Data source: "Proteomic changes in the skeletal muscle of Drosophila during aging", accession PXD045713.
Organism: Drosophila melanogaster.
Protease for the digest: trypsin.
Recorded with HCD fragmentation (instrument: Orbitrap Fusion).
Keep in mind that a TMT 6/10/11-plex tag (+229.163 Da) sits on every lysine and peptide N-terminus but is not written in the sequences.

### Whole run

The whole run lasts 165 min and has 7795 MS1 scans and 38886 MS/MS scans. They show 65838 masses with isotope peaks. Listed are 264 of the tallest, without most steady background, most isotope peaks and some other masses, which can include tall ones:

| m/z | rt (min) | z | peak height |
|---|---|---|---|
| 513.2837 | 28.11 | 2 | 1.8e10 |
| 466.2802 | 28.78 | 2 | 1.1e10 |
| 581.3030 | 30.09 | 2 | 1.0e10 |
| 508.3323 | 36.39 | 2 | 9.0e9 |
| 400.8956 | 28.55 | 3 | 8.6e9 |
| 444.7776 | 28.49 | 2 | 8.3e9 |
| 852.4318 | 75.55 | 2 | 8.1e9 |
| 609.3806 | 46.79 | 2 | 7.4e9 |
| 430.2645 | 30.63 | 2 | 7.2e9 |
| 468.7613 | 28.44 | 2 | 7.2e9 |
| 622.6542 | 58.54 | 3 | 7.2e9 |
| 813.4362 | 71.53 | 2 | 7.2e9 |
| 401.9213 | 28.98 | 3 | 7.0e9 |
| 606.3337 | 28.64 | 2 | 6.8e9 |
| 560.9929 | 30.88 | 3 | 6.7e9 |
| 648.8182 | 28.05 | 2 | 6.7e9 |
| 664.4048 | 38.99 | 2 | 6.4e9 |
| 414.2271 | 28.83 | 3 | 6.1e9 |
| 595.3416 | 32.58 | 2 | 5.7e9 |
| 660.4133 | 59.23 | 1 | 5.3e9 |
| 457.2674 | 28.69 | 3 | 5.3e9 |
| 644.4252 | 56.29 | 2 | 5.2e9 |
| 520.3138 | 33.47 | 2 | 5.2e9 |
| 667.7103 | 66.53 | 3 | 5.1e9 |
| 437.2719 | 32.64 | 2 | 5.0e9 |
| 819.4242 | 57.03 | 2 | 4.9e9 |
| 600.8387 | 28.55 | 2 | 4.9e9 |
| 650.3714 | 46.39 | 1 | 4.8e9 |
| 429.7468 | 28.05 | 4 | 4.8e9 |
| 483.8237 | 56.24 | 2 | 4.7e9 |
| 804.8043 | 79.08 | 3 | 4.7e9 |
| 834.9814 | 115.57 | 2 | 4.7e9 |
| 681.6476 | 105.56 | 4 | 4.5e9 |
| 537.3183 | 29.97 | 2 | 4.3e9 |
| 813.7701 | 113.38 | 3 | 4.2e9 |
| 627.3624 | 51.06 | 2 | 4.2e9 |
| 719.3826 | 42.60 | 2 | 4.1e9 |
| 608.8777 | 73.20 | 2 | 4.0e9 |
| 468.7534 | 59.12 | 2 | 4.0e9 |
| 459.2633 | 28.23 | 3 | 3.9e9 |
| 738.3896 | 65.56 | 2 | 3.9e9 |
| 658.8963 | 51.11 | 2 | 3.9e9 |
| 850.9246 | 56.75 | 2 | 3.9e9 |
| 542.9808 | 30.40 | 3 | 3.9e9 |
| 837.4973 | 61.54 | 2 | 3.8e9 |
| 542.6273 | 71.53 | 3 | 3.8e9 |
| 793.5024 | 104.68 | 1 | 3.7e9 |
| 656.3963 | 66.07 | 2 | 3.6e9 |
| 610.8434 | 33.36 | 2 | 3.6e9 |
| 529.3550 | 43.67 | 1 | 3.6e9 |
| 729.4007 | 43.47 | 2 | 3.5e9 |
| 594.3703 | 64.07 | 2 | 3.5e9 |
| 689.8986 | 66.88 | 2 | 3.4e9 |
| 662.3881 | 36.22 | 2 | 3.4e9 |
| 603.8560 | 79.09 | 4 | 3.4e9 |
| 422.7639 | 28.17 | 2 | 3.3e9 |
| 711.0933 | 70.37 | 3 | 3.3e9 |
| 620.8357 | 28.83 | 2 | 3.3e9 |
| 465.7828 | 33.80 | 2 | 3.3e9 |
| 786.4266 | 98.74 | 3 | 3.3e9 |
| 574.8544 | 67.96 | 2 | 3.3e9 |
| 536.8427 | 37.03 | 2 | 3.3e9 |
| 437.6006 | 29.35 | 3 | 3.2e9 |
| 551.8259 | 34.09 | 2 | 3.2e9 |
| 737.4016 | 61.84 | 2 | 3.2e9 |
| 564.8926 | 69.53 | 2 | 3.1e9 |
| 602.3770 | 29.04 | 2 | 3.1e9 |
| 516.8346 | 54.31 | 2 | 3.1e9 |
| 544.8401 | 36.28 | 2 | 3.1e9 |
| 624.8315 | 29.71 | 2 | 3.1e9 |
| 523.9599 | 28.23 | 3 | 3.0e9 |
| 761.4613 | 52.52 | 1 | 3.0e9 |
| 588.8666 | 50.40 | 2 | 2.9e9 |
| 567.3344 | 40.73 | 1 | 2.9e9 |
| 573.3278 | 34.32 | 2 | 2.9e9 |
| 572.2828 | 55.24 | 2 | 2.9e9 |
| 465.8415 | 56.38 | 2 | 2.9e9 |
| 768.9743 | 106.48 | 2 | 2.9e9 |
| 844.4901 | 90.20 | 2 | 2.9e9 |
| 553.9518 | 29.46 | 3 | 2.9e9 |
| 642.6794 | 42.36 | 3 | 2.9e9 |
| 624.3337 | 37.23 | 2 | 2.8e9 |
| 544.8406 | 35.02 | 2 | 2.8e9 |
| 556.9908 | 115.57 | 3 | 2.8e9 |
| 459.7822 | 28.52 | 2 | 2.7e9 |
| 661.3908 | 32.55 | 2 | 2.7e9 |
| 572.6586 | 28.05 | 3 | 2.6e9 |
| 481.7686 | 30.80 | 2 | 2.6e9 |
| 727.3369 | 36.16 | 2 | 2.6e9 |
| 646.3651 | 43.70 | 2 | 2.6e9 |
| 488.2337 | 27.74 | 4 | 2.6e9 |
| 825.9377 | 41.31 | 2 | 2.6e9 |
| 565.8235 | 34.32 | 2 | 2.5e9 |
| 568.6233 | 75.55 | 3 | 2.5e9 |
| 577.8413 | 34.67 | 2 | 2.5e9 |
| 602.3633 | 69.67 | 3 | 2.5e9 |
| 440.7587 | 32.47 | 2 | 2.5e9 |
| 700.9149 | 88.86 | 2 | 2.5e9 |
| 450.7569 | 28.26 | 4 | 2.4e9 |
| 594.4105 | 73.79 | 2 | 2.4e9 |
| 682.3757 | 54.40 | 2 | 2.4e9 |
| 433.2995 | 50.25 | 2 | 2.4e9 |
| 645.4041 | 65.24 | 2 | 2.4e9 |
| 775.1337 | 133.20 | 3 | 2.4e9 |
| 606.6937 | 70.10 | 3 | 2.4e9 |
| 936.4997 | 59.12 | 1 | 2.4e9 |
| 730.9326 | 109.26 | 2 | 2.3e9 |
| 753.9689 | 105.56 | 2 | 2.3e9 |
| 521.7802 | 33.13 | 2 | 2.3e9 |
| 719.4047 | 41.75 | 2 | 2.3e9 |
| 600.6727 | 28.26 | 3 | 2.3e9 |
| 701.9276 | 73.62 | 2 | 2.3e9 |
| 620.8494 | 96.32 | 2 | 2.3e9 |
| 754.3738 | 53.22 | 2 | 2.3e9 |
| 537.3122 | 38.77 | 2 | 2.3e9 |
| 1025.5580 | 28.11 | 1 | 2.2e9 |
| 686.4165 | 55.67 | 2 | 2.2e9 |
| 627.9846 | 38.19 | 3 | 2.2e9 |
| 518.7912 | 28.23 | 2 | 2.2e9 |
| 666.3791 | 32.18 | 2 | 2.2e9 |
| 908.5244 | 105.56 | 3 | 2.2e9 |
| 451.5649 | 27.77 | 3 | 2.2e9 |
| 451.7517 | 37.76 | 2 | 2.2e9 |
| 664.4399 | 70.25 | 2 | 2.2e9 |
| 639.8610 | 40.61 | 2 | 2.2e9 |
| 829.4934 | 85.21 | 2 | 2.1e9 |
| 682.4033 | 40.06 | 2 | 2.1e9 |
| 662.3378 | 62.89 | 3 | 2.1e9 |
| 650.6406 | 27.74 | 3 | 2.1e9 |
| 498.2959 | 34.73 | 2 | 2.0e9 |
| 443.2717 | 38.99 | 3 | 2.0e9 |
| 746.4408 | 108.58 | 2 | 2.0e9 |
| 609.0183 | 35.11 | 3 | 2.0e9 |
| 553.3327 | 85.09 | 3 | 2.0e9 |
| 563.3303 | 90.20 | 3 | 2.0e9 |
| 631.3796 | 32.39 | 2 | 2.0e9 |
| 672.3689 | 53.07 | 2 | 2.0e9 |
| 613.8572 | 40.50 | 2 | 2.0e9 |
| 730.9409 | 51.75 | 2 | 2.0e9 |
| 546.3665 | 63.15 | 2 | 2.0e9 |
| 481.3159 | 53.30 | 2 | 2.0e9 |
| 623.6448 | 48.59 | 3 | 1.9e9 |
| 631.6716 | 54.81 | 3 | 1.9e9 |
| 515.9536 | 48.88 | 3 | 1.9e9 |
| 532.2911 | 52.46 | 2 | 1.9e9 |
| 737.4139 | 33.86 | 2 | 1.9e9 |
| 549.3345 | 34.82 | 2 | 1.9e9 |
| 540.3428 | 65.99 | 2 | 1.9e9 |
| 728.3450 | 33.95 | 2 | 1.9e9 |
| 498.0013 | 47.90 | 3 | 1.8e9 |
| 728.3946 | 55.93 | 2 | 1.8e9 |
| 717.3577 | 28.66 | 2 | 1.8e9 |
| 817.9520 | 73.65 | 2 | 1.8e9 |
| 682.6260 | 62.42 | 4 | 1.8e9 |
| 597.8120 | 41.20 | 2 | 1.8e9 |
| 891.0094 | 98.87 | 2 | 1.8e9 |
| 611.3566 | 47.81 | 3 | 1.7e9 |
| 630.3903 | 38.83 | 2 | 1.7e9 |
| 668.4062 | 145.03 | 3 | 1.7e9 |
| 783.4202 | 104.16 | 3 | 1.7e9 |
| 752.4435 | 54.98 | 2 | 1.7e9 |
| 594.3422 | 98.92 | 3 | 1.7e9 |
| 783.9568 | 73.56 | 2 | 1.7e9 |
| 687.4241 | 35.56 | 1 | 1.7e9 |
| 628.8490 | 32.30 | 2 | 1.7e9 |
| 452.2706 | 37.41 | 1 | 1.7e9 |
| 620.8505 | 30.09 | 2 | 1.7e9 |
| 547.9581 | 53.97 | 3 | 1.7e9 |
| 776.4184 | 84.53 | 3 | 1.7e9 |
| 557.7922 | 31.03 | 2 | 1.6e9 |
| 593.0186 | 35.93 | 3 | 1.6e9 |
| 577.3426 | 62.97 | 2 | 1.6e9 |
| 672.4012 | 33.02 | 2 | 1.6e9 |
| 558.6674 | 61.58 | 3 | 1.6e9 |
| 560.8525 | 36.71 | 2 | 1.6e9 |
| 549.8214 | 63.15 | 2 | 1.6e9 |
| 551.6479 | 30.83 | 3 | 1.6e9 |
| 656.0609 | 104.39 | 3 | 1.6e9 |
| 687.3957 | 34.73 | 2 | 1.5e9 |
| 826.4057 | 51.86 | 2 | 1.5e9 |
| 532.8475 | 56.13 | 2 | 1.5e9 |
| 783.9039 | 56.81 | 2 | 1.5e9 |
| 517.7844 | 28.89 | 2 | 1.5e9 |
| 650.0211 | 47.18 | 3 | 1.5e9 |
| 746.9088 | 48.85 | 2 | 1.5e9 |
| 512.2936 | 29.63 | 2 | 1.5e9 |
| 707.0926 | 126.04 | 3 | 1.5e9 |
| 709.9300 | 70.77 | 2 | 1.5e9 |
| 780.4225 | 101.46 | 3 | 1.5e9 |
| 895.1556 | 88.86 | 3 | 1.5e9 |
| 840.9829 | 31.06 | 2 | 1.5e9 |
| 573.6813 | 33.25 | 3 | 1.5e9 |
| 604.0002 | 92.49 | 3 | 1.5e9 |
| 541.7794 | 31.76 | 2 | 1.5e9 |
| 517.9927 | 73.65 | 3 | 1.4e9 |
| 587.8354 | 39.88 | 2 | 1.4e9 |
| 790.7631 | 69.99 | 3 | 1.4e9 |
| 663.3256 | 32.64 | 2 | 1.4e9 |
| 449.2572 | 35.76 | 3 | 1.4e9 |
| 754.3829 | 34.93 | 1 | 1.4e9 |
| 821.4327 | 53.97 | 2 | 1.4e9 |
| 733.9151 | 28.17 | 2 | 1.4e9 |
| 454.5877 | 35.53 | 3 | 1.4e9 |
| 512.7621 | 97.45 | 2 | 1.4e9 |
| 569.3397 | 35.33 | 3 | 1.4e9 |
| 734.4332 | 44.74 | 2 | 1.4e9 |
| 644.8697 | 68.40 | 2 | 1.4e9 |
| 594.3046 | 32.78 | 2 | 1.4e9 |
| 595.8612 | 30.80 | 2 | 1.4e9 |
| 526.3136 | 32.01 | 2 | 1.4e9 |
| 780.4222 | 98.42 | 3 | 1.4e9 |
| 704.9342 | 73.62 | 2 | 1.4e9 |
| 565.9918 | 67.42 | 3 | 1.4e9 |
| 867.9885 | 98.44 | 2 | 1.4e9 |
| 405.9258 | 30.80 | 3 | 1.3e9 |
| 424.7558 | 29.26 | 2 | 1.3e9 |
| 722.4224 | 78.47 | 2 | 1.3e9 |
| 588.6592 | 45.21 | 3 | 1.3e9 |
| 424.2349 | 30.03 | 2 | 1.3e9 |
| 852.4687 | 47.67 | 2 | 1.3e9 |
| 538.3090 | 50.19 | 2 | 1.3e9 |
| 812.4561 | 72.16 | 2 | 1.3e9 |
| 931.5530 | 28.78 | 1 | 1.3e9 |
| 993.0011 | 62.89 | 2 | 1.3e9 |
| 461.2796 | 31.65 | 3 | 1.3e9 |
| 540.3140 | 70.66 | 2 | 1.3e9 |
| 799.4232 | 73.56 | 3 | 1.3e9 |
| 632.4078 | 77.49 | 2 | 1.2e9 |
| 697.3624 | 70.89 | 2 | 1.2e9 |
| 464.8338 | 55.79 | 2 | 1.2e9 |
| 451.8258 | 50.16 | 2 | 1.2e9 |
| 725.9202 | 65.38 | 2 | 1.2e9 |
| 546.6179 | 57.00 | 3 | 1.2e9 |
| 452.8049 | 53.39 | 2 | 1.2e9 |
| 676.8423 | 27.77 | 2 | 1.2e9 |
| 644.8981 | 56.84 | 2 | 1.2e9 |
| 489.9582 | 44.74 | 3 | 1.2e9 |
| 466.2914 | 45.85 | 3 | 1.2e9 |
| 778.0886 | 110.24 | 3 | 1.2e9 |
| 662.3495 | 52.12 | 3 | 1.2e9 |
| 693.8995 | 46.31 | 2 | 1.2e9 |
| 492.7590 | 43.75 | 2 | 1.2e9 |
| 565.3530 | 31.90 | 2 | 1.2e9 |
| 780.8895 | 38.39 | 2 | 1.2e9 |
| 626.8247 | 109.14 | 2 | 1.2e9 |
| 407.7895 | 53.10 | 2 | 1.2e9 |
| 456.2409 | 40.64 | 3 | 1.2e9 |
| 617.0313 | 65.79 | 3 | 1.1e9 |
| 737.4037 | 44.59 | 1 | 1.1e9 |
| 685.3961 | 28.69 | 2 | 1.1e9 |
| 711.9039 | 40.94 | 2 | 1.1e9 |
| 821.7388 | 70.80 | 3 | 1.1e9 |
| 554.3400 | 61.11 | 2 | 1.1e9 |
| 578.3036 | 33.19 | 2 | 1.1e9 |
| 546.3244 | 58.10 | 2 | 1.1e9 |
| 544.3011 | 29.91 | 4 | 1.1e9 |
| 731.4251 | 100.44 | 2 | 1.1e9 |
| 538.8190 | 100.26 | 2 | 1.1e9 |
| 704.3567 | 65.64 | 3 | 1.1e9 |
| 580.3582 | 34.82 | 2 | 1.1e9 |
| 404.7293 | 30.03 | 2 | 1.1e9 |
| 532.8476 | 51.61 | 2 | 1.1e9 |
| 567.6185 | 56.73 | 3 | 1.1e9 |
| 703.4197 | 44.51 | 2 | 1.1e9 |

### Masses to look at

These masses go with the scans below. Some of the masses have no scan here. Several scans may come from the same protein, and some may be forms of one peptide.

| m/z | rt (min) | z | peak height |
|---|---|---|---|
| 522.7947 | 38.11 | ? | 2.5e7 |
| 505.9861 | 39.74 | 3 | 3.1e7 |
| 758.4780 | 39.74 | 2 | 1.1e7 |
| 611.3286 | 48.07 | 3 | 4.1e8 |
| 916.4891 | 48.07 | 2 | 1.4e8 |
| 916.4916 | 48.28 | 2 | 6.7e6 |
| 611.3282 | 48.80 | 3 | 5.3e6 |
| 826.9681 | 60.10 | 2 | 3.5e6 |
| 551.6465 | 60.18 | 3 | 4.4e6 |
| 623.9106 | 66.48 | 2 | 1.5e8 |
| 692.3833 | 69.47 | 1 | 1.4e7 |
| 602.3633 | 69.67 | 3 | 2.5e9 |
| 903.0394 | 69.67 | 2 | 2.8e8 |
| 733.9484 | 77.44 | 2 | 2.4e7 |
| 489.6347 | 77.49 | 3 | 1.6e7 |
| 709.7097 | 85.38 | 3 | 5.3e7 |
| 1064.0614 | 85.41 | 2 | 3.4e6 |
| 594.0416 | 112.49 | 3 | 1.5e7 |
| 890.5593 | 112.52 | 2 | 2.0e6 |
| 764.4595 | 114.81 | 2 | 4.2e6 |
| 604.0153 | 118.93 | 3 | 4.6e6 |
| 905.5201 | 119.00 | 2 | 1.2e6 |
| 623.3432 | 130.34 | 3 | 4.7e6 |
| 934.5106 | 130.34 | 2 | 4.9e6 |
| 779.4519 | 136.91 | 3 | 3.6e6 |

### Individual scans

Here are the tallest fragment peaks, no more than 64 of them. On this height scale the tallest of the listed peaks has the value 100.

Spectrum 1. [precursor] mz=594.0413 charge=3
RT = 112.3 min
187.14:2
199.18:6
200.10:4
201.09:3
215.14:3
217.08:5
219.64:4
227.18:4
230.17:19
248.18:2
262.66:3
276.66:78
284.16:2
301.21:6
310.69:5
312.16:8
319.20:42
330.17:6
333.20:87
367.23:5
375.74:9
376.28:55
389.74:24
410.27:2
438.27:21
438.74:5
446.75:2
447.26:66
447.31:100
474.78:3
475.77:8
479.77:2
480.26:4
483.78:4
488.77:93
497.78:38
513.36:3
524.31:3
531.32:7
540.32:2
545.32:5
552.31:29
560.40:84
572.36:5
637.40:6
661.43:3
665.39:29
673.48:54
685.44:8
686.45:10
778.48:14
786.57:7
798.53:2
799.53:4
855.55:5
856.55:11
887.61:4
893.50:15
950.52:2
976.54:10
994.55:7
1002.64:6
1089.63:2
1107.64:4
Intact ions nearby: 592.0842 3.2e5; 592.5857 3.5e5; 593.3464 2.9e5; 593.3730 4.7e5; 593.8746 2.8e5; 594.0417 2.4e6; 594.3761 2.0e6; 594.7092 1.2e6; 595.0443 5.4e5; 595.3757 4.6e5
Possible peptides:
  AHNLLDTLLLAK [99%]
Protein: Probable cytochrome P450 311a1 (Cyp311a1, Q9VYQ7)
Fragment annotation:
int. TL-28	187.14
int. LL-28	199.18
int. TL	215.14
int. DT	217.08
b2^2	219.64
int. LL	227.18
whole tag	230.17
b3^2	276.66
b1	301.21
int. LDT-18	312.16
int. LDT	330.17
b4^2	333.20
y1	376.28
b5^2	389.74
a2	410.27
b2	438.27
b6-17^2	438.74
b6^2	447.26
y2	447.31
b7-18^2	488.77
b7^2	497.78
a3	524.31
b8-18^2	545.32
b3	552.31
y3	560.40
a4	637.40
b4	665.39
y4	673.48
b5	778.48
y5	786.57
y6	887.61
b6	893.50
b7-18	976.54
b7	994.55
y7	1002.64
b8-18	1089.63
b8	1107.64

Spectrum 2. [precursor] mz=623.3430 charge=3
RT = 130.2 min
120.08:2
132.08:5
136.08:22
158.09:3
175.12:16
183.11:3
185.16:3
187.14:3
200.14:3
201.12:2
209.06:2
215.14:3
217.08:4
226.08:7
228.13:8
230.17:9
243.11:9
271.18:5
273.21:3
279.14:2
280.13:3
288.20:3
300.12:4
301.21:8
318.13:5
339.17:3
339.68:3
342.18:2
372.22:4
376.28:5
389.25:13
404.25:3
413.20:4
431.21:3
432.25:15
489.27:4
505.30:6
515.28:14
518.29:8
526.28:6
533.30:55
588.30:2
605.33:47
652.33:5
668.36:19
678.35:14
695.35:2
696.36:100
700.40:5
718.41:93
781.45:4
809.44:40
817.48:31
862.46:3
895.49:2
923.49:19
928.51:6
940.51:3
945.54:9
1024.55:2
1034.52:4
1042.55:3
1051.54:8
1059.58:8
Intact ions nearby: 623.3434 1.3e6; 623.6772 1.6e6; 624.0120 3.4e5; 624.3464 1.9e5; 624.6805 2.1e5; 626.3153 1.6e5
Possible peptides:
  AMTYLNQVISETLR [99%]
Protein: Cytochrome P450 6a2 (Cyp6a2, P33270)
Fragment annotation:
imm Y	136.08
y1-17	158.09
y1	175.12
int. IS-18	183.11
int. TL-28	187.14
int. LN-28	200.14
int. IS	201.12
int. TL	215.14
int. SE	217.08
int. LN	228.13
whole tag	230.17
int. NQ	243.11
y2-17	271.18
a1	273.21
y2	288.20
int. SET-18	300.12
b1	301.21
int. SET	318.13
int. NQV	342.18
y3-17	372.22
y3	389.25
a2	404.25
int. ISET	431.21
b2	432.25
a3	505.30
b3-18	515.28
y4	518.29
b3	533.30
y5-17	588.30
y5	605.33
y11^2	668.36
b4-18	678.35
b4	696.36
y6-18	700.40
y6	718.41
a5	781.45
b5	809.44
y7	817.48
a6	895.49
b6	923.49
y8-17	928.51
y8	945.54
b7-17	1034.52
y9-17	1042.55
b7	1051.54
y9	1059.58

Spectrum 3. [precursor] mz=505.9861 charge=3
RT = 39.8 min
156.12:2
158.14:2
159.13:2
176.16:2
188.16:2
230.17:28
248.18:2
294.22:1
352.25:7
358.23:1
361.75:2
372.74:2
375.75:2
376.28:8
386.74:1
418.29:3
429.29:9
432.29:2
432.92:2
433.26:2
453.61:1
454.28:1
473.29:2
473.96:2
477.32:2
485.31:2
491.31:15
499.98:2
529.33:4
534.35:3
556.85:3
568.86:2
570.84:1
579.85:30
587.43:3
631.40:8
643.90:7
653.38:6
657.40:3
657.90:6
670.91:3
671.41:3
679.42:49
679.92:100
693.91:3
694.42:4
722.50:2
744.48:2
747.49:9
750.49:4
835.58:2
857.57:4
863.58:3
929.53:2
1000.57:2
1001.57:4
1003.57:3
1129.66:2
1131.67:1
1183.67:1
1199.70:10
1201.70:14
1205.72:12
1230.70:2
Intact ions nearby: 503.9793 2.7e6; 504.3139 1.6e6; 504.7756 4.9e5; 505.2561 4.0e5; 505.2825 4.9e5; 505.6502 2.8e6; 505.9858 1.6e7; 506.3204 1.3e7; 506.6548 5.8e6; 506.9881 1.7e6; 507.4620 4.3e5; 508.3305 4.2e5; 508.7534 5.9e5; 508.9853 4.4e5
Possible peptides:
  WRSLLGPTK [90%]
Protein: Nucleoside diphosphate kinase (Q29QG0)
Fragment annotation:
whole tag	230.17
y5^2	372.74
y1	376.28
b4^2	386.74
y6^2	429.29
y2	477.32
precursor-18^3	499.98
b8^2	570.84
y4	631.40
y5	744.48
y6	857.57

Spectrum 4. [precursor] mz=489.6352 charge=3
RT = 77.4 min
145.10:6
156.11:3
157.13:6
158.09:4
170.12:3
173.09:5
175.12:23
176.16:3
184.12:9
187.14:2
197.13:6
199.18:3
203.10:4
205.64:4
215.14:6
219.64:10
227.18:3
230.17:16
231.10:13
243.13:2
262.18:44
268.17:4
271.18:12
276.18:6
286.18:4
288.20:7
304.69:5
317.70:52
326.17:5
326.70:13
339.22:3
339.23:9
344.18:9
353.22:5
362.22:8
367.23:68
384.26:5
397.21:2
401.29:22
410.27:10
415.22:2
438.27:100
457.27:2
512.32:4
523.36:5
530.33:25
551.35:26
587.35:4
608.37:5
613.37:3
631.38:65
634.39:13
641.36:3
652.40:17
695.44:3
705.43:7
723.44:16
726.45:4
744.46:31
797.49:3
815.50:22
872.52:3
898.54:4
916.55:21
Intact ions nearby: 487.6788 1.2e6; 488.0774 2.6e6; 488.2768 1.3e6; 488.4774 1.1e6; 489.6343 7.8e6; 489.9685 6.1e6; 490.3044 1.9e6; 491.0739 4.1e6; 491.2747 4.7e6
Possible peptides:
  HAITALTEILR [99%]
Protein: GH01837p (FOHSDR, Q9VDC0)
Fragment annotation:
int. TA-28	145.10
y1-17	158.09
int. TA	173.09
y1	175.12
b1^2	184.12
int. IT-28	187.14
int. IT-18	197.13
int. IL-28	199.18
int. TE-28	203.10
int. IT	215.14
b2^2	219.64
int. IL	227.18
whole tag	230.17
int. TE	231.10
int. EI	243.13
int. AIT-18	268.17
y2-17	271.18
b3^2	276.18
int. AIT	286.18
y2	288.20
b4-18^2	317.70
int. LTE-18	326.17
b4^2	326.70
a1	339.23
int. LTE	344.18
b5-18^2	353.22
b5^2	362.22
b1	367.23
y3-17	384.26
y3	401.29
a2	410.27
int. ALTE	415.22
b2	438.27
int. LTEI	457.27
y4-18	512.32
a3	523.36
y4	530.33
b3	551.35
y5-18	613.37
y5	631.38
b4-18	634.39
b4	652.40
a5	695.44
b5-18	705.43
b5	723.44
y6-18	726.45
y6	744.46
y7-18	797.49
y7	815.50
y8-18	898.54
y8	916.55

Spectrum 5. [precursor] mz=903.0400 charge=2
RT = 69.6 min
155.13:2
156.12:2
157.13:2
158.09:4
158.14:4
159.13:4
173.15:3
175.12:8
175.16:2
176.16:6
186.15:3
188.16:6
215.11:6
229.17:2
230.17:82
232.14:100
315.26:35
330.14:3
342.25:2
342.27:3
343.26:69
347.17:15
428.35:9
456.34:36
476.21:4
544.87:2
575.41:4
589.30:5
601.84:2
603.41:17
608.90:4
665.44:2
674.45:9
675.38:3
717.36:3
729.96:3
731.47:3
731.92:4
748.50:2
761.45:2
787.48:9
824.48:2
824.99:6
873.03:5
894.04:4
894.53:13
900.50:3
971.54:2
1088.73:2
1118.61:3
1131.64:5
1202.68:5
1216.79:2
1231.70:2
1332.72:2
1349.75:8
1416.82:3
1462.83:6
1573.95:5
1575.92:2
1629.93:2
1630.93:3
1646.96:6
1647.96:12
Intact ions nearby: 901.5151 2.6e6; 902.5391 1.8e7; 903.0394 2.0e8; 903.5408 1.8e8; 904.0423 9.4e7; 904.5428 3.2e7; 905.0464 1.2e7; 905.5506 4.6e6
Possible peptides:
  LIFAGKQLEDGR [99%]
Protein: Ubiquitin-ribosomal protein eL40 fusion protein (RpL40, P18101) (or a close relative)
Fragment annotation:
y1-17	158.09
y1	175.12
y2-17	215.11
whole tag	230.17
y2	232.14
a1	315.26
y3-17	330.14
b1	343.26
y3	347.17
a2	428.35
b2	456.34
y4	476.21
b6^2	544.87
a3	575.41
y5	589.30
y9^2	601.84
b3	603.41
b7^2	608.90
b8^2	665.44
b4	674.45
y10^2	675.38
y6	717.36
b9^2	729.96
b5	731.47
y11^2	731.92
b10^2	787.48
precursor-18^2	894.04
precursor-17^2	894.53
b6	1088.73
y8	1131.64
y9	1202.68
b7	1216.79
y10-17	1332.72
y10	1349.75
y11	1462.83
b10	1573.95

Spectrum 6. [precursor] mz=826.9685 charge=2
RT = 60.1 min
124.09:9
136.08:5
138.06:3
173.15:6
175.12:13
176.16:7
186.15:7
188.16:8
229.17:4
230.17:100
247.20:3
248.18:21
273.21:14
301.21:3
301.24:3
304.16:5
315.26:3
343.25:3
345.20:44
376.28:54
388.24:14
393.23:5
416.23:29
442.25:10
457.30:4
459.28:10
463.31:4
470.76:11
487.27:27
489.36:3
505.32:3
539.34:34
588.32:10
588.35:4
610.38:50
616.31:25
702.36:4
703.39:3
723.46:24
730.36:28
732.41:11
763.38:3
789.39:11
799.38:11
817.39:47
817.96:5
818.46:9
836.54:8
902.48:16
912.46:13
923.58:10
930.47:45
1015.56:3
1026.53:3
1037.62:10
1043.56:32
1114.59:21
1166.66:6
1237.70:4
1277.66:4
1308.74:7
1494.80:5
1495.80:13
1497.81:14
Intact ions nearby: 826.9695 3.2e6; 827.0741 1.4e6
Possible peptides:
  DAAENSLIAYK [99%]
Protein: 14-3-3 protein epsilon (14-3-3epsilon, P92177)
Fragment annotation:
imm Y	136.08
whole tag	230.17
b1	345.20
y1	376.28
a2	388.24
b2	416.23
a3	459.28
b3	487.27
y2	539.34
a4	588.32
y3	610.38
b4	616.31
a5	702.36
y4	723.46
b5	730.36
a6	789.39
b6-18	799.38
b6	817.39
precursor-18^2	817.96
precursor-17^2	818.46
y5	836.54
a7	902.48
b7-18	912.46
y6	923.58
b7	930.47
a8	1015.56
b8-17	1026.53
y7	1037.62
b8	1043.56
b9	1114.59
y8	1166.66
y9	1237.70
b10	1277.66
y10	1308.74

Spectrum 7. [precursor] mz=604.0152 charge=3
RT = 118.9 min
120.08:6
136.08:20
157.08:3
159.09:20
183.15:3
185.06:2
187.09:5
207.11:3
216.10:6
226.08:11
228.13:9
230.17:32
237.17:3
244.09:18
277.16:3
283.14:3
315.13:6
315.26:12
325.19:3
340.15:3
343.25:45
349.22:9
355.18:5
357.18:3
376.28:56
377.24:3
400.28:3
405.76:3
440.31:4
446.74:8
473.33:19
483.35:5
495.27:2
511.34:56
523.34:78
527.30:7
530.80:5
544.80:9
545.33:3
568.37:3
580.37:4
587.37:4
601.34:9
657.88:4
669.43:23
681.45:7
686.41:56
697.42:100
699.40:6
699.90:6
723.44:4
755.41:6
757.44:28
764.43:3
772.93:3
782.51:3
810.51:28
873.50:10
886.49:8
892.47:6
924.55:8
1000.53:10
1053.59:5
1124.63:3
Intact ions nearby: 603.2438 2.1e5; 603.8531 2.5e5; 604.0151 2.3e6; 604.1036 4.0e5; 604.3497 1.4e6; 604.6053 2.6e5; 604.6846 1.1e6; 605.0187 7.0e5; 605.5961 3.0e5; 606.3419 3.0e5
Possible peptides:
  IPAWINEAYFK [99%]
Protein: Uncharacterized protein, isoform B (Dmel\CG31102, A0A0B4KGX8)
Fragment annotation:
imm F	120.08
imm Y	136.08
imm W	159.09
int. NE-28	216.10
int. NE-18	226.08
int. IN	228.13
whole tag	230.17
int. NE	244.09
int. NEA	315.13
a1	315.26
b1	343.25
int. PAW	355.18
int. INE	357.18
y1	376.28
b2	440.31
a3	483.35
b3	511.34
y2	523.34
a4	669.43
y3	686.41
b4	697.42
y4	757.44
a5	782.51
b5	810.51
y5	886.49
b6	924.55
y6	1000.53
b7	1053.59
b8	1124.63

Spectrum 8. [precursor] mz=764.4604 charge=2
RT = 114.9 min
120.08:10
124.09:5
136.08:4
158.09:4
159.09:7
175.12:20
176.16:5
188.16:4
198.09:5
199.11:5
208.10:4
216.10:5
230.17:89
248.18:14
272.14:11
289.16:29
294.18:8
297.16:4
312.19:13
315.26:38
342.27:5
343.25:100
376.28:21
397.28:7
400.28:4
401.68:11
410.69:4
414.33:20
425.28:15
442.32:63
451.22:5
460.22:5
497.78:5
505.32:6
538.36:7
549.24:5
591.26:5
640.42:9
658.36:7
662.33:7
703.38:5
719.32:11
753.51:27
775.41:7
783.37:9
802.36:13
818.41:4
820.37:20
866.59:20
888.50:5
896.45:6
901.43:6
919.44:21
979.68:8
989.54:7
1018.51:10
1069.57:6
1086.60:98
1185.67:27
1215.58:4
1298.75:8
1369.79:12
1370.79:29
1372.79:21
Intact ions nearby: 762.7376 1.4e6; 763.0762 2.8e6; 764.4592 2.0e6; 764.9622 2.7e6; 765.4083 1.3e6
Possible peptides:
  LVPTLIIMENR [99%]
Protein: Vacuolar protein sorting-associated protein 18 homolog (dor, Q24314)
Fragment annotation:
y1-17	158.09
y1	175.12
int. PT	199.11
whole tag	230.17
y2-17	272.14
y2	289.16
int. PTL-18	294.18
int. PTL	312.19
a1	315.26
b1	343.25
a2	414.33
int. PTLI	425.28
b2	442.32
int. PTLII	538.36
y4	549.24
b4	640.42
y5	662.33
b5	753.51
y6	775.41
b6	866.59
y7	888.50
b7	979.68
y8	989.54
y9-17	1069.57
y9	1086.60
y10	1185.67

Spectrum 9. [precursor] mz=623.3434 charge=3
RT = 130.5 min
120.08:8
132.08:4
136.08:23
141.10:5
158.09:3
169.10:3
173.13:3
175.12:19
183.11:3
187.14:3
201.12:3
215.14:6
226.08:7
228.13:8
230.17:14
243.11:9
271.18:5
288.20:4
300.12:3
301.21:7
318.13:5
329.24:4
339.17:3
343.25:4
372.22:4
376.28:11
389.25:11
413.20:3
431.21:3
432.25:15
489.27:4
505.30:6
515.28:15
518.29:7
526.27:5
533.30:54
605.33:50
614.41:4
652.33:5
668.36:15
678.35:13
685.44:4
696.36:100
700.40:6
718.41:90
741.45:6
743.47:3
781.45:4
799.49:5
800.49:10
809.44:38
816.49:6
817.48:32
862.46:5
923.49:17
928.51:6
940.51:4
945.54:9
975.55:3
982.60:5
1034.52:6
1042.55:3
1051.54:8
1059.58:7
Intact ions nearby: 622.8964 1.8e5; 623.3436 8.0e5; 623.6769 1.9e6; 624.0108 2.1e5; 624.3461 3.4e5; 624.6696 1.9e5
Same precursor as scan 2 and at about the same time. Shared peaks include scan 2's y3, y4, y5, y6, y7, y8, y9 and y11^2.
Possible peptides:
  AMTYLNQVISETLR [99%]
Protein: Cytochrome P450 6a2 (Cyp6a2, P33270)
Fragment annotation:
imm Y	136.08
y1-17	158.09
int. IS-28	173.13
y1	175.12
int. IS-18	183.11
int. TL-28	187.14
int. IS	201.12
int. TL	215.14
int. LN	228.13
whole tag	230.17
int. NQ	243.11
y2-17	271.18
y2	288.20
int. SET-18	300.12
b1	301.21
int. SET	318.13
y3-17	372.22
y3	389.25
int. ISET	431.21
b2	432.25
a3	505.30
b3-18	515.28
y4	518.29
b3	533.30
y5	605.33
y11^2	668.36
b4-18	678.35
b4	696.36
y6-18	700.40
y6	718.41
a5	781.45
b5	809.44
y7	817.48
b6	923.49
y8-17	928.51
y8	945.54
b7-17	1034.52
y9-17	1042.55
b7	1051.54
y9	1059.58

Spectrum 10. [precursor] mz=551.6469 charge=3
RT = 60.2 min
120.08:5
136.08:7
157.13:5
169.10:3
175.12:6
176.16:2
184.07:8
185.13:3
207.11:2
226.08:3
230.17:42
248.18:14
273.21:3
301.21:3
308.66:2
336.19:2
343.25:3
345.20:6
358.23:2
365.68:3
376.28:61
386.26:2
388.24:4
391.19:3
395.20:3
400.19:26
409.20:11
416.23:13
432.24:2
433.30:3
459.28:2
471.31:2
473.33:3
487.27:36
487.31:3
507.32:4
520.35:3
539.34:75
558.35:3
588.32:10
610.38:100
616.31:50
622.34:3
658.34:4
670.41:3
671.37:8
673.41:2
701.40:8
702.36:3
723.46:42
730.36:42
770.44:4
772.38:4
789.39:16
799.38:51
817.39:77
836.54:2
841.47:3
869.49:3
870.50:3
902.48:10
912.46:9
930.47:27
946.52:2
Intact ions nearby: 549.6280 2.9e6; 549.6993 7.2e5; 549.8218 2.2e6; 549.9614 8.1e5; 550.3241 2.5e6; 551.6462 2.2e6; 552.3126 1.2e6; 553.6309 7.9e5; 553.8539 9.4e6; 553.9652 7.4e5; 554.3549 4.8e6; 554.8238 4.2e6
Same neutral mass as scan 6, at another charge and at about the same time. Recurring here: scan 6's b5, b6, b7, y1, y2, y3, y4 and y5.
Possible peptides:
  DAAENSLIAYK [99%]
Protein: 14-3-3 protein epsilon (14-3-3epsilon, P92177)
Fragment annotation:
imm Y	136.08
int. IA-28	157.13
int. IA	185.13
whole tag	230.17
b1	345.20
y1	376.28
a2	388.24
b2	416.23
a3	459.28
b3	487.27
y2	539.34
a4	588.32
y3	610.38
b4	616.31
a5	702.36
y4	723.46
b5	730.36
a6	789.39
b6-18	799.38
b6	817.39
y5	836.54
a7	902.48
b7-18	912.46
b7	930.47

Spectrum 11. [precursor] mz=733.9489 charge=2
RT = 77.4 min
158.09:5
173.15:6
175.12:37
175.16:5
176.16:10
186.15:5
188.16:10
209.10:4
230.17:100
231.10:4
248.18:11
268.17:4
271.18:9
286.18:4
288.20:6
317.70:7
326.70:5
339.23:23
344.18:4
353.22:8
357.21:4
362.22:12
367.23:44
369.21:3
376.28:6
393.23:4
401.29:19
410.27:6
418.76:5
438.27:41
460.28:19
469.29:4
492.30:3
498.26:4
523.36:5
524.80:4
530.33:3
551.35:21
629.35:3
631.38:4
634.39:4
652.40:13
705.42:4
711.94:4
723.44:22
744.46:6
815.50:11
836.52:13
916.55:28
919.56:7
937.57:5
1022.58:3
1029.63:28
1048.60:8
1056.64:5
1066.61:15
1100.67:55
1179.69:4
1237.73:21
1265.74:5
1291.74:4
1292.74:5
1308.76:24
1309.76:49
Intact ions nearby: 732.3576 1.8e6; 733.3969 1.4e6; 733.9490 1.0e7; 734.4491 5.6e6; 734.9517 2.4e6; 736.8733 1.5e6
Same neutral mass as scan 4, at another charge and at about the same time. Shared peaks include that scan's y1, y2, y3, y4, y5, y6, y7 and y8.
Possible peptides:
  HAITALTEILR [99%]
Protein: GH01837p (FOHSDR, Q9VDC0)
Fragment annotation:
y1-17	158.09
y1	175.12
whole tag	230.17
int. TE	231.10
int. AIT-18	268.17
y2-17	271.18
int. AIT	286.18
y2	288.20
a1	339.23
int. LTE	344.18
b5-18^2	353.22
int. AITA	357.21
b5^2	362.22
b1	367.23
y3	401.29
a2	410.27
b6^2	418.76
b2	438.27
b7-18^2	460.28
b7^2	469.29
a3	523.36
b8-18^2	524.80
y4	530.33
b3	551.35
y5	631.38
b4-18	634.39
b4	652.40
b5-18	705.42
b5	723.44
y6	744.46
y7	815.50
b6	836.52
y8	916.55
b7-18	919.56
b7	937.57
y9	1029.63
b8-18	1048.60
b8	1066.61
y10	1100.67
b9	1179.69

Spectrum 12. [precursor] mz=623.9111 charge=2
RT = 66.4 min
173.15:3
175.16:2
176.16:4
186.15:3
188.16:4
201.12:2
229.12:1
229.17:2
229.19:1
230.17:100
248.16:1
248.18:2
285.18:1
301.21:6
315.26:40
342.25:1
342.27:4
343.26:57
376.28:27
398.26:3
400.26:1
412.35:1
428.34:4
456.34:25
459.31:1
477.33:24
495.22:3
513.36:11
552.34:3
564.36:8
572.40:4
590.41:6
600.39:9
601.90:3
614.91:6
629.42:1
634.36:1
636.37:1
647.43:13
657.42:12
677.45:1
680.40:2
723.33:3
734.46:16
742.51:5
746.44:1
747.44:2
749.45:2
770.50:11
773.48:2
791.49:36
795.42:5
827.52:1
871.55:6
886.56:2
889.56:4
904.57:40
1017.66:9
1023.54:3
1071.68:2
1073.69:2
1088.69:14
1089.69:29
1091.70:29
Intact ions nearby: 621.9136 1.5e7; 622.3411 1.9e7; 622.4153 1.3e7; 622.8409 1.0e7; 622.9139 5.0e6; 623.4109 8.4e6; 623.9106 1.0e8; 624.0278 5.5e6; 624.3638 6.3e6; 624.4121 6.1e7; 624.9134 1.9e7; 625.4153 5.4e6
Possible peptides:
  ILGSGLTK [99%]
Protein: T-complex protein 1 subunit theta (CCT8, Q7K3J0)
Fragment annotation:
whole tag	230.17
a1	315.26
b1	343.26
y1	376.28
a2	428.34
b2	456.34
y2-18	459.31
y2	477.33
b3	513.36
y3-18	572.40
y3	590.41
b4	600.39
precursor-18^2	614.91
y4-18	629.42
y4	647.43
b5	657.42
y5	734.46
a6	742.51
b6	770.50
y6-18	773.48
y6	791.49
b7	871.55
y7-18	886.56
y7	904.57

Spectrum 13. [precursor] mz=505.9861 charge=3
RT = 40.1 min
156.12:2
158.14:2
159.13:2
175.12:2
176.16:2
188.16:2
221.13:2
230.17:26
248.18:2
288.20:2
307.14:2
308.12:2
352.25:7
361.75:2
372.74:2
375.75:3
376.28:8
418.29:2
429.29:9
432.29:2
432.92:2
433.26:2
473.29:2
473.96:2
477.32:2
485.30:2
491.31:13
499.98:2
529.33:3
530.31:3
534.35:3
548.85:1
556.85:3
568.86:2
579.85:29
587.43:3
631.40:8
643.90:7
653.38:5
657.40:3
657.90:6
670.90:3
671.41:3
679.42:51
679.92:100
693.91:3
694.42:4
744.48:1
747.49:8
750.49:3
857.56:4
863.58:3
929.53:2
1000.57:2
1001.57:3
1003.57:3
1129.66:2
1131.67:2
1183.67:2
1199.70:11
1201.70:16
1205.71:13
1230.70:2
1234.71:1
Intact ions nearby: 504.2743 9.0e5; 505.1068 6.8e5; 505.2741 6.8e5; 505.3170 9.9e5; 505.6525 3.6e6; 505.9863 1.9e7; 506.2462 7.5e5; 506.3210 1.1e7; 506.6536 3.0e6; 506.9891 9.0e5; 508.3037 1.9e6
The same precursor as scan 3 and at about the same time. The peaks in common include that scan's y1, y2, y4, y5, y5^2, y6 and y6^2.
Possible peptides:
  WRSLLGPTK [90%]
Protein: Nucleoside diphosphate kinase (Q29QG0)
Fragment annotation:
whole tag	230.17
y5^2	372.74
y1	376.28
y6^2	429.29
y2	477.32
precursor-18^3	499.98
y4	631.40
y5	744.48
y6	857.56

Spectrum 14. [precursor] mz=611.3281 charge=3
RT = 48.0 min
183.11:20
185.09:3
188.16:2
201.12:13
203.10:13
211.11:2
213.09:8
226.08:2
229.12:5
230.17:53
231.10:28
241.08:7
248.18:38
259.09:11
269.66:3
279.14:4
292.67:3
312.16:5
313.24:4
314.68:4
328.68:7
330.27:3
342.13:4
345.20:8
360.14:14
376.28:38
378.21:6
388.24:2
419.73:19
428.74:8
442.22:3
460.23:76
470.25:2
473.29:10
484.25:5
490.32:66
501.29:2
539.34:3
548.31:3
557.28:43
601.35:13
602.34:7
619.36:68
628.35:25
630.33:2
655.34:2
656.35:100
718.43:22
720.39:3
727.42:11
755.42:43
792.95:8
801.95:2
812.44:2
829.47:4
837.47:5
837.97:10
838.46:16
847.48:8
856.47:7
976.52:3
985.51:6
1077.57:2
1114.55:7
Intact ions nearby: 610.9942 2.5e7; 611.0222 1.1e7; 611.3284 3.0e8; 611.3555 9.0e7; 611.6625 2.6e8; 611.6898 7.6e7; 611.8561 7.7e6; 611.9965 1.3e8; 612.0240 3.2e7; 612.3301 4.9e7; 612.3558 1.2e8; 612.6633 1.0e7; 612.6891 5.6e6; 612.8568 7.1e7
Possible peptides:
  DDPVVTEEVENK [99%]
Protein: GEO01805p1 (SkpB, Q7KJ69)
Fragment annotation:
int. VT-18	183.11
int. DP-28	185.09
int. VT	201.12
int. TE-28	203.10
int. EV-18	211.11
int. DP	213.09
int. EV	229.12
whole tag	230.17
int. TE	231.10
int. EE-18	241.08
int. EE	259.09
int. DPV	312.16
int. TEE-18	342.13
b1	345.20
int. TEE	360.14
y1	376.28
b2-18	442.22
b2	460.23
y2-17	473.29
y2	490.32
b3	557.28
y3-18	601.35
y3-17	602.34
y3	619.36
a4	628.35
b4	656.35
y4	718.43
a5	727.42
b5	755.42
y5-18	829.47
b6-18	838.46
y5	847.48
b6	856.47
y6	976.52
b7	985.51
y7	1077.57
b8	1114.55

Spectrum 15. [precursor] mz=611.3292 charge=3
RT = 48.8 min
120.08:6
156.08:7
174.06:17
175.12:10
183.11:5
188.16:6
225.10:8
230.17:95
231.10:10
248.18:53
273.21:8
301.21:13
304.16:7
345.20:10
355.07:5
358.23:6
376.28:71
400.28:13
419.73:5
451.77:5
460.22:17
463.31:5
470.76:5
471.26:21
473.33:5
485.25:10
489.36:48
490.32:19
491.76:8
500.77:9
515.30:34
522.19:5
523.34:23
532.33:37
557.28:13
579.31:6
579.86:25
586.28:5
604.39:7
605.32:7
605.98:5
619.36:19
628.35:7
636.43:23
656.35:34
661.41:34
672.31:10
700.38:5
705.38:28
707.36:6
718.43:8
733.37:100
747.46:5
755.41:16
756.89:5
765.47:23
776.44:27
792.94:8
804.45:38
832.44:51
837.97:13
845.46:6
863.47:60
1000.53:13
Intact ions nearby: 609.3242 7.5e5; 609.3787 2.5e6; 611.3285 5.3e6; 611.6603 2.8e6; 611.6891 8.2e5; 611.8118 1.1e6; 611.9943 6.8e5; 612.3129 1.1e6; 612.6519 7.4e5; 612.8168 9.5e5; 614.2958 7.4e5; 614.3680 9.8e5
The same precursor as scan 14. The peaks in common include scan 14's b2, b3, b4, b5, y1, y2, y3 and y4.
Possible peptides:
  DDPVVTEEVENK [99%]
Protein: GEO01805p1 (SkpB, Q7KJ69)
Fragment annotation:
whole tag	230.17
b1	345.20
y1	376.28
b2	460.22
y2	490.32
b3	557.28
precursor-18^3	605.32
y3	619.36
a4	628.35
b4	656.35
y4	718.43
b5	755.41

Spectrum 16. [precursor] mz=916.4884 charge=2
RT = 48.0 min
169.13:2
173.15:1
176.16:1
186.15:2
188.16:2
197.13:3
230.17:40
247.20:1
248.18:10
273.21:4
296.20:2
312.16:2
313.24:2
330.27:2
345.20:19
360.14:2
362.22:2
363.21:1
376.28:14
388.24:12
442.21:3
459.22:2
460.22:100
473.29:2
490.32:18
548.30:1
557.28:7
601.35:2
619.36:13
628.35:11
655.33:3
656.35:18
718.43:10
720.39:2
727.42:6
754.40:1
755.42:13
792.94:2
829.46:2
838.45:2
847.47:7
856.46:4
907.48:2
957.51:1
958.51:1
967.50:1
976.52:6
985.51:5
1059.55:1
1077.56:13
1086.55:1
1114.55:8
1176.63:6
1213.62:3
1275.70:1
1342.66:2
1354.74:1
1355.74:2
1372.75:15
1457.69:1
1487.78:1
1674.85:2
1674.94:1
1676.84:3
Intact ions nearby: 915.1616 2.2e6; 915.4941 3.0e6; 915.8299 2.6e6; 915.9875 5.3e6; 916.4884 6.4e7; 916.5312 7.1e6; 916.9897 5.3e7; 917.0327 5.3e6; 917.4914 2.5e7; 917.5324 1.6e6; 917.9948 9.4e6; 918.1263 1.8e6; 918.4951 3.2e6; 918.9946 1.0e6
The same neutral mass as scan 14, at another charge and at about the same time. Shared peaks include scan 14's b8, y1, y2, y3, y4, y5, y6 and y7.
Possible peptides:
  DDPVVTEEVENK [99%]
Protein: GEO01805p1 (SkpB, Q7KJ69)
Fragment annotation:
int. PV-28	169.13
int. PV	197.13
whole tag	230.17
int. PVV	296.20
int. DPV	312.16
b1	345.20
int. TEE	360.14
y1	376.28
b2-18	442.21
b2	460.22
y2-17	473.29
y2	490.32
b3	557.28
y3-18	601.35
y3	619.36
a4	628.35
int. PVVTEE	655.33
b4	656.35
y4	718.43
a5	727.42
b5	755.42
y5-18	829.46
b6-18	838.45
y5	847.47
b6	856.46
precursor-18^2	907.48
a7	957.51
y6-18	958.51
b7-18	967.50
y6	976.52
b7	985.51
y7-18	1059.55
y7	1077.56
a8	1086.55
b8	1114.55
y8	1176.63
b9	1213.62
y9	1275.70
b10	1342.66
y10-18	1354.74
y10-17	1355.74
y10	1372.75
y11	1487.78

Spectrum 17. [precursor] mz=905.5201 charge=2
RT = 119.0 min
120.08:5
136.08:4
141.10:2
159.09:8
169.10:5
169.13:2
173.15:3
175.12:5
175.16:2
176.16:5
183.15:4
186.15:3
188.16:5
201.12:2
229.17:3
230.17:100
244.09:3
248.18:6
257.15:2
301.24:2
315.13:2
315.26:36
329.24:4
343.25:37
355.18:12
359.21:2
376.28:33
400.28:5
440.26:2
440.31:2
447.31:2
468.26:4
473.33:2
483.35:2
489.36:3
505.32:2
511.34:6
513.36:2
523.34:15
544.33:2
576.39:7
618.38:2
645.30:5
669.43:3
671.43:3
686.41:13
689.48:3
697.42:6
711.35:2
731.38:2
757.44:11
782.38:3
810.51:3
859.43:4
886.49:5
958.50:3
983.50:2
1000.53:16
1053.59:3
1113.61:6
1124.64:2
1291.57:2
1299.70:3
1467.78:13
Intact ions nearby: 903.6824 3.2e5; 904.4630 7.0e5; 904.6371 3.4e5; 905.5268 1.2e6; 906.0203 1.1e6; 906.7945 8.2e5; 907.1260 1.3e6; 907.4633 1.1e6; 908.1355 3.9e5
The same neutral mass as scan 7, in a different charge state and at about the same time. Shared peaks include that scan's b7, b8, y1, y2, y3, y4, y5 and y6.
Possible peptides:
  IPAWINEAYFK [99%]
Protein: Uncharacterized protein, isoform B (Dmel\CG31102, A0A0B4KGX8)
Fragment annotation:
imm F	120.08
imm Y	136.08
int. PA-28	141.10
imm W	159.09
int. PA	169.10
whole tag	230.17
int. NE	244.09
int. NEA	315.13
a1	315.26
b1	343.25
int. PAW	355.18
y1	376.28
b2	440.31
int. PAWI	468.26
a3	483.35
b3	511.34
y2	523.34
a4	669.43
y3	686.41
b4	697.42
int. PAWINE	711.35
y4	757.44
b5	810.51
y5	886.49
y6-17	983.50
y6	1000.53
b7	1053.59
y7	1113.61
b8	1124.64
y8	1299.70
y10	1467.78

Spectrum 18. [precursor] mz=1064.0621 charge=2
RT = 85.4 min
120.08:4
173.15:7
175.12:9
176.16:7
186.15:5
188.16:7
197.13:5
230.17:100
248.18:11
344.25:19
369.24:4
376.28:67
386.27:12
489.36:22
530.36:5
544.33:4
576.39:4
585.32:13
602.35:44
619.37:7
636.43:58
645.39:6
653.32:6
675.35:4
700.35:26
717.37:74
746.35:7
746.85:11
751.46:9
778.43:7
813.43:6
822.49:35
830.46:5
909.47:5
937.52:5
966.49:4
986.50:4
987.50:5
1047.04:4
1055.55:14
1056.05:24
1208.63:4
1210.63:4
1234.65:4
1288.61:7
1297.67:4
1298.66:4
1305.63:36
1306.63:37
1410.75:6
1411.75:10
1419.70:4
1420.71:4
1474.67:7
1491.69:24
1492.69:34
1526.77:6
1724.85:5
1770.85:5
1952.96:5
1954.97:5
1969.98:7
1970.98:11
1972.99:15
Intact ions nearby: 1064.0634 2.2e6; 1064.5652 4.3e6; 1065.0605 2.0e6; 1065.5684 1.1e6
Possible peptides:
  RTDDISSWDADFLK [99%]
Protein: GEO01805p1 (SkpB, Q7KJ69)
Fragment annotation:
imm F	120.08
whole tag	230.17
y1	376.28
b1	386.27
y2	489.36
b3-17	585.32
b3	602.35
y3	636.43
b9^2	653.32
b4-17	700.35
b4	717.37
b11^2	746.35
b11^2+i	746.85
y4	751.46
b5-17	813.43
y5	822.49
b5	830.46
y6	937.52
b7-18	986.50
b7-17	987.50
precursor-17^2	1055.55
precursor-17^2+i	1056.05
y8	1210.63
b9-17	1288.61
y9	1297.67
y9+i	1298.66
b9	1305.63
b9+i	1306.63
y10	1410.75
y10+i	1411.75
b11-17	1474.67
b11	1491.69
b11+i	1492.69

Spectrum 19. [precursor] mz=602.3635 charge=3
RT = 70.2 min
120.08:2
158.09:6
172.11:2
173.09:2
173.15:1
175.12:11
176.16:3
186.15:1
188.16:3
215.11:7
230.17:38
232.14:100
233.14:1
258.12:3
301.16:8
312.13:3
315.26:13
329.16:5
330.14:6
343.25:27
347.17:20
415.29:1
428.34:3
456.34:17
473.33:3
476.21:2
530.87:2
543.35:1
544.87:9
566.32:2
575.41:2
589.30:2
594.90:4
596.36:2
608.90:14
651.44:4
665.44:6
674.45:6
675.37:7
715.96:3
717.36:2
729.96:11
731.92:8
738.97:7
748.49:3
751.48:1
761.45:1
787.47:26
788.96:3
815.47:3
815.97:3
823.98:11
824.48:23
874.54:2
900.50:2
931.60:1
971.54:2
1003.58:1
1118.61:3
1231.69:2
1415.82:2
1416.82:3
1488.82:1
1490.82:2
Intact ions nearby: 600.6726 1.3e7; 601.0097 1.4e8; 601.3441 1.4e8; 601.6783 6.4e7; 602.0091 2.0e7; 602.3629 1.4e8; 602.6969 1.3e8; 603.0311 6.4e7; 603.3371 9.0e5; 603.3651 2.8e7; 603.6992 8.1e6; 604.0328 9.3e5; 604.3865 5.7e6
The same neutral mass as scan 5, at another charge. The peaks in common include scan 5's y1, y2, y3, y4, y5, y6, y10^2 and y11^2.
Possible peptides:
  LIFAGKQLEDGR [99%]
Protein: Ubiquitin-ribosomal protein eL40 fusion protein (RpL40, P18101) (or a close relative)
Fragment annotation:
imm F	120.08
y1-17	158.09
y1	175.12
y2-17	215.11
whole tag	230.17
y2	232.14
a1	315.26
y3-18	329.16
y3-17	330.14
b1	343.25
y3	347.17
int. GK	415.29
a2	428.34
b2	456.34
y4	476.21
int. GKQ	543.35
b6^2	544.87
y8^2	566.32
a3	575.41
y5	589.30
precursor-18^3	596.36
b7^2	608.90
b8^2	665.44
b4	674.45
y10^2	675.37
y6	717.36
b9^2	729.96
y11^2	731.92
b10^2	787.47

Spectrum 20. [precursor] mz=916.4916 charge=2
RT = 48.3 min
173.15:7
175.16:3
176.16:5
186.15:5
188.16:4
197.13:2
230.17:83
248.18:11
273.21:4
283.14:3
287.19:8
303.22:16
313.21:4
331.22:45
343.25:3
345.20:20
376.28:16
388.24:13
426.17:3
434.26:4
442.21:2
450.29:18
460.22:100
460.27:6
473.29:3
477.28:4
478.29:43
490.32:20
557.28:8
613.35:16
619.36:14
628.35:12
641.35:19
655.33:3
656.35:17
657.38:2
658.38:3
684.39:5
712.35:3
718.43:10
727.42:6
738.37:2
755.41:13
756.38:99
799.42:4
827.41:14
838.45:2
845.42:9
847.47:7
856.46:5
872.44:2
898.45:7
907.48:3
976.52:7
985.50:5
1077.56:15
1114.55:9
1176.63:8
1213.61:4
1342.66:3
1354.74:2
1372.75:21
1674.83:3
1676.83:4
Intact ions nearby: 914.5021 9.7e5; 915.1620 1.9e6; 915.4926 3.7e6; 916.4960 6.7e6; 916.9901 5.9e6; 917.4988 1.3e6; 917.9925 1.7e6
Same neutral mass as scan 15, in a different charge state. Recurring here: that scan's b2, b3, b4, b5, y1, y2, y3 and y4.
Possible peptides:
  DDPVVTEEVENK [99%]
Protein: GEO01805p1 (SkpB, Q7KJ69)
Fragment annotation:
whole tag	230.17
b1	345.20
y1	376.28
b2-18	442.21
b2	460.22
y2-17	473.29
y2	490.32
b3	557.28
y3	619.36
a4	628.35
int. PVVTEE	655.33
b4	656.35
y4	718.43
a5	727.42
b5	755.41
b6-18	838.45
y5	847.47
b6	856.46
precursor-18^2	907.48
y6	976.52
b7	985.50
y7	1077.56
b8	1114.55
y8	1176.63
b9	1213.61
b10	1342.66
y10-18	1354.74
y10	1372.75

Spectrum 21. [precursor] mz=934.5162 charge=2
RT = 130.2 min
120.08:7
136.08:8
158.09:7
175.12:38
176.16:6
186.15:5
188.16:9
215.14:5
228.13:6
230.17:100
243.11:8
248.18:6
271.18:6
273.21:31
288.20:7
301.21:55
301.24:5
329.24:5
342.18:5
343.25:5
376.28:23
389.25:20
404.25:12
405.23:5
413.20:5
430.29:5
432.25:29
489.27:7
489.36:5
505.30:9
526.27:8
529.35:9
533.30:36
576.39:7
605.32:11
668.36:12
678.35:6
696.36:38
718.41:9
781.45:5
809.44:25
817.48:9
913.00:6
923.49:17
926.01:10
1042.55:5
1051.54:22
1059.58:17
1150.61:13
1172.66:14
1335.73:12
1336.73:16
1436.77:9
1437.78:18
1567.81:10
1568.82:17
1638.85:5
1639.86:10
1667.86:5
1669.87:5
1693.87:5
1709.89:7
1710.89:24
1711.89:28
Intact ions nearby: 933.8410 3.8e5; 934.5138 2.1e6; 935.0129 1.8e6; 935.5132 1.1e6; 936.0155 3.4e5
Same neutral mass as scan 9, in a different charge state and at about the same time. Shared peaks include that scan's y1, y2, y3, y5, y6, y7, y9 and y11^2.
Possible peptides:
  AMTYLNQVISETLR [99%]
Protein: Cytochrome P450 6a2 (Cyp6a2, P33270)
Fragment annotation:
imm Y	136.08
y1-17	158.09
y1	175.12
int. TL	215.14
int. LN	228.13
whole tag	230.17
int. NQ	243.11
y2-17	271.18
a1	273.21
y2	288.20
b1	301.21
int. NQV	342.18
y3	389.25
a2	404.25
b2	432.25
a3	505.30
b3	533.30
y5	605.32
y11^2	668.36
b4-18	678.35
b4	696.36
y6	718.41
a5	781.45
b5	809.44
y7	817.48
b6	923.49
y9-17	1042.55
b7	1051.54
y9	1059.58
b8	1150.61
y10	1172.66
y11	1335.73
y11+i	1336.73
y12	1436.77
y13	1567.81
y13+i	1568.82

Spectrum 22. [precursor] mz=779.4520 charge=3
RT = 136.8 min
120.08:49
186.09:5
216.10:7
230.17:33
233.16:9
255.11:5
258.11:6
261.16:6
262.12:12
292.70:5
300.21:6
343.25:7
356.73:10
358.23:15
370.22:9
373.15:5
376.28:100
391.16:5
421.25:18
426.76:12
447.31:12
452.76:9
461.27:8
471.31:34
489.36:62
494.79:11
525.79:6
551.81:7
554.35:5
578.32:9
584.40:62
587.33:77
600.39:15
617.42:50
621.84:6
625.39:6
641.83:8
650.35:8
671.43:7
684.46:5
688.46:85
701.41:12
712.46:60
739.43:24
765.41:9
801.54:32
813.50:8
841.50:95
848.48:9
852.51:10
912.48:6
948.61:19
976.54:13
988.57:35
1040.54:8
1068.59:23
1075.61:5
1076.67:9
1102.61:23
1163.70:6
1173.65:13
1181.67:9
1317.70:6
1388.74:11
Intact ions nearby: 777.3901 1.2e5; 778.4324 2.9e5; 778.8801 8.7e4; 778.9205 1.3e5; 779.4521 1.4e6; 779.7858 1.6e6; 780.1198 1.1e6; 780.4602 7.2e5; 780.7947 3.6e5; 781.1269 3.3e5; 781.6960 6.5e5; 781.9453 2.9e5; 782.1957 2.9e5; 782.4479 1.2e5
Possible peptides:
  QLLQEFNASGAFLAQLK [99%]
Protein: IP12379p (Q29QT8)
Fragment annotation:
imm F	120.08
int. NA	186.09
int. ASG	216.10
whole tag	230.17
int. FL-28	233.16
int. QE	258.11
int. FL	261.16
int. FN	262.12
b1	358.23
int. EFN-18	373.15
y1	376.28
int. EFN	391.16
b2	471.31
y2	489.36
b3	584.40
y3-17	600.39
y3	617.42
y4-17	671.43
a4	684.46
y4	688.46
b4	712.46
y5	801.54
a5	813.50
b5	841.50
y6	948.61
b6	988.57
y8	1076.67
b7	1102.61
y9	1163.70
b8	1173.65
b10	1317.70
b11	1388.74

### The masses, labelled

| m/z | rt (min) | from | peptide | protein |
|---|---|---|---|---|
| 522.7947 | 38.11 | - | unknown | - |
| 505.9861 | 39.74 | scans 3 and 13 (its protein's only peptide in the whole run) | WRSLLGPTK | Nucleoside diphosphate kinase (Q29QG0) (rests on one peptide) |
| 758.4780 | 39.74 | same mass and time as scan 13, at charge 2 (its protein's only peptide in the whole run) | WRSLLGPTK | Nucleoside diphosphate kinase (Q29QG0) (rests on one peptide) |
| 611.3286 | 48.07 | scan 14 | DDPVVTEEVENK | SkpB |
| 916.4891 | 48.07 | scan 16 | DDPVVTEEVENK | SkpB |
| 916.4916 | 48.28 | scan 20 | DDPVVTEEVENK | SkpB |
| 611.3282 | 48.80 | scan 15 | DDPVVTEEVENK | SkpB |
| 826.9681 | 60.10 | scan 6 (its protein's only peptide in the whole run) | DAAENSLIAYK | 14-3-3epsilon (rests on one peptide) |
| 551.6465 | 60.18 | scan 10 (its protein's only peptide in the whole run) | DAAENSLIAYK | 14-3-3epsilon (rests on one peptide) |
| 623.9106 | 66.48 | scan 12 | ILGSGLTK | CCT8 |
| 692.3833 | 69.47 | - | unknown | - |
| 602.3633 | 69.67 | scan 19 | LIFAGKQLEDGR | RpL40 (or a close relative) |
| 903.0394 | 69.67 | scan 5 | LIFAGKQLEDGR | RpL40 (or a close relative) |
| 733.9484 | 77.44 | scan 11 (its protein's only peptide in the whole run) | HAITALTEILR | FOHSDR (rests on one peptide) |
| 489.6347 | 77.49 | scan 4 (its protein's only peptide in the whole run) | HAITALTEILR | FOHSDR (rests on one peptide) |
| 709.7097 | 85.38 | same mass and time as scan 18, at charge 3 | RTDDISSWDADFLK | SkpB |
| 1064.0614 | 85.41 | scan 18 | RTDDISSWDADFLK | SkpB |
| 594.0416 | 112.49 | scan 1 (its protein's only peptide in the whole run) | AHNLLDTLLLAK | Cyp311a1 (rests on one peptide) |
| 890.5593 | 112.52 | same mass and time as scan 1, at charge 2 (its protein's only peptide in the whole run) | AHNLLDTLLLAK | Cyp311a1 (rests on one peptide) |
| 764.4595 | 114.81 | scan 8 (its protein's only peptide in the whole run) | LVPTLIIMENR | dor (rests on one peptide) |
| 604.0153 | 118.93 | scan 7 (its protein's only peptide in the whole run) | IPAWINEAYFK | Uncharacterized protein, isoform B (A0A0B4KGX8) (rests on one peptide) |
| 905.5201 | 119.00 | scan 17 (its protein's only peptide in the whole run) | IPAWINEAYFK | Uncharacterized protein, isoform B (A0A0B4KGX8) (rests on one peptide) |
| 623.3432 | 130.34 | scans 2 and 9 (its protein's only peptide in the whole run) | AMTYLNQVISETLR | Cyp6a2 (rests on one peptide) |
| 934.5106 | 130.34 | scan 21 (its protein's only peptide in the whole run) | AMTYLNQVISETLR | Cyp6a2 (rests on one peptide) |
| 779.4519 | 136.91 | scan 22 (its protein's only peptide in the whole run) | QLLQEFNASGAFLAQLK | IP12379p (Q29QT8) (rests on one peptide) |

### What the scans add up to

- Scans 14, 15, 16, 18 and 20: 2 peptides of GEO01805p1 (SkpB, Q7KJ69). These scans cover residues 65-76 and 79-92 of its 161 residues.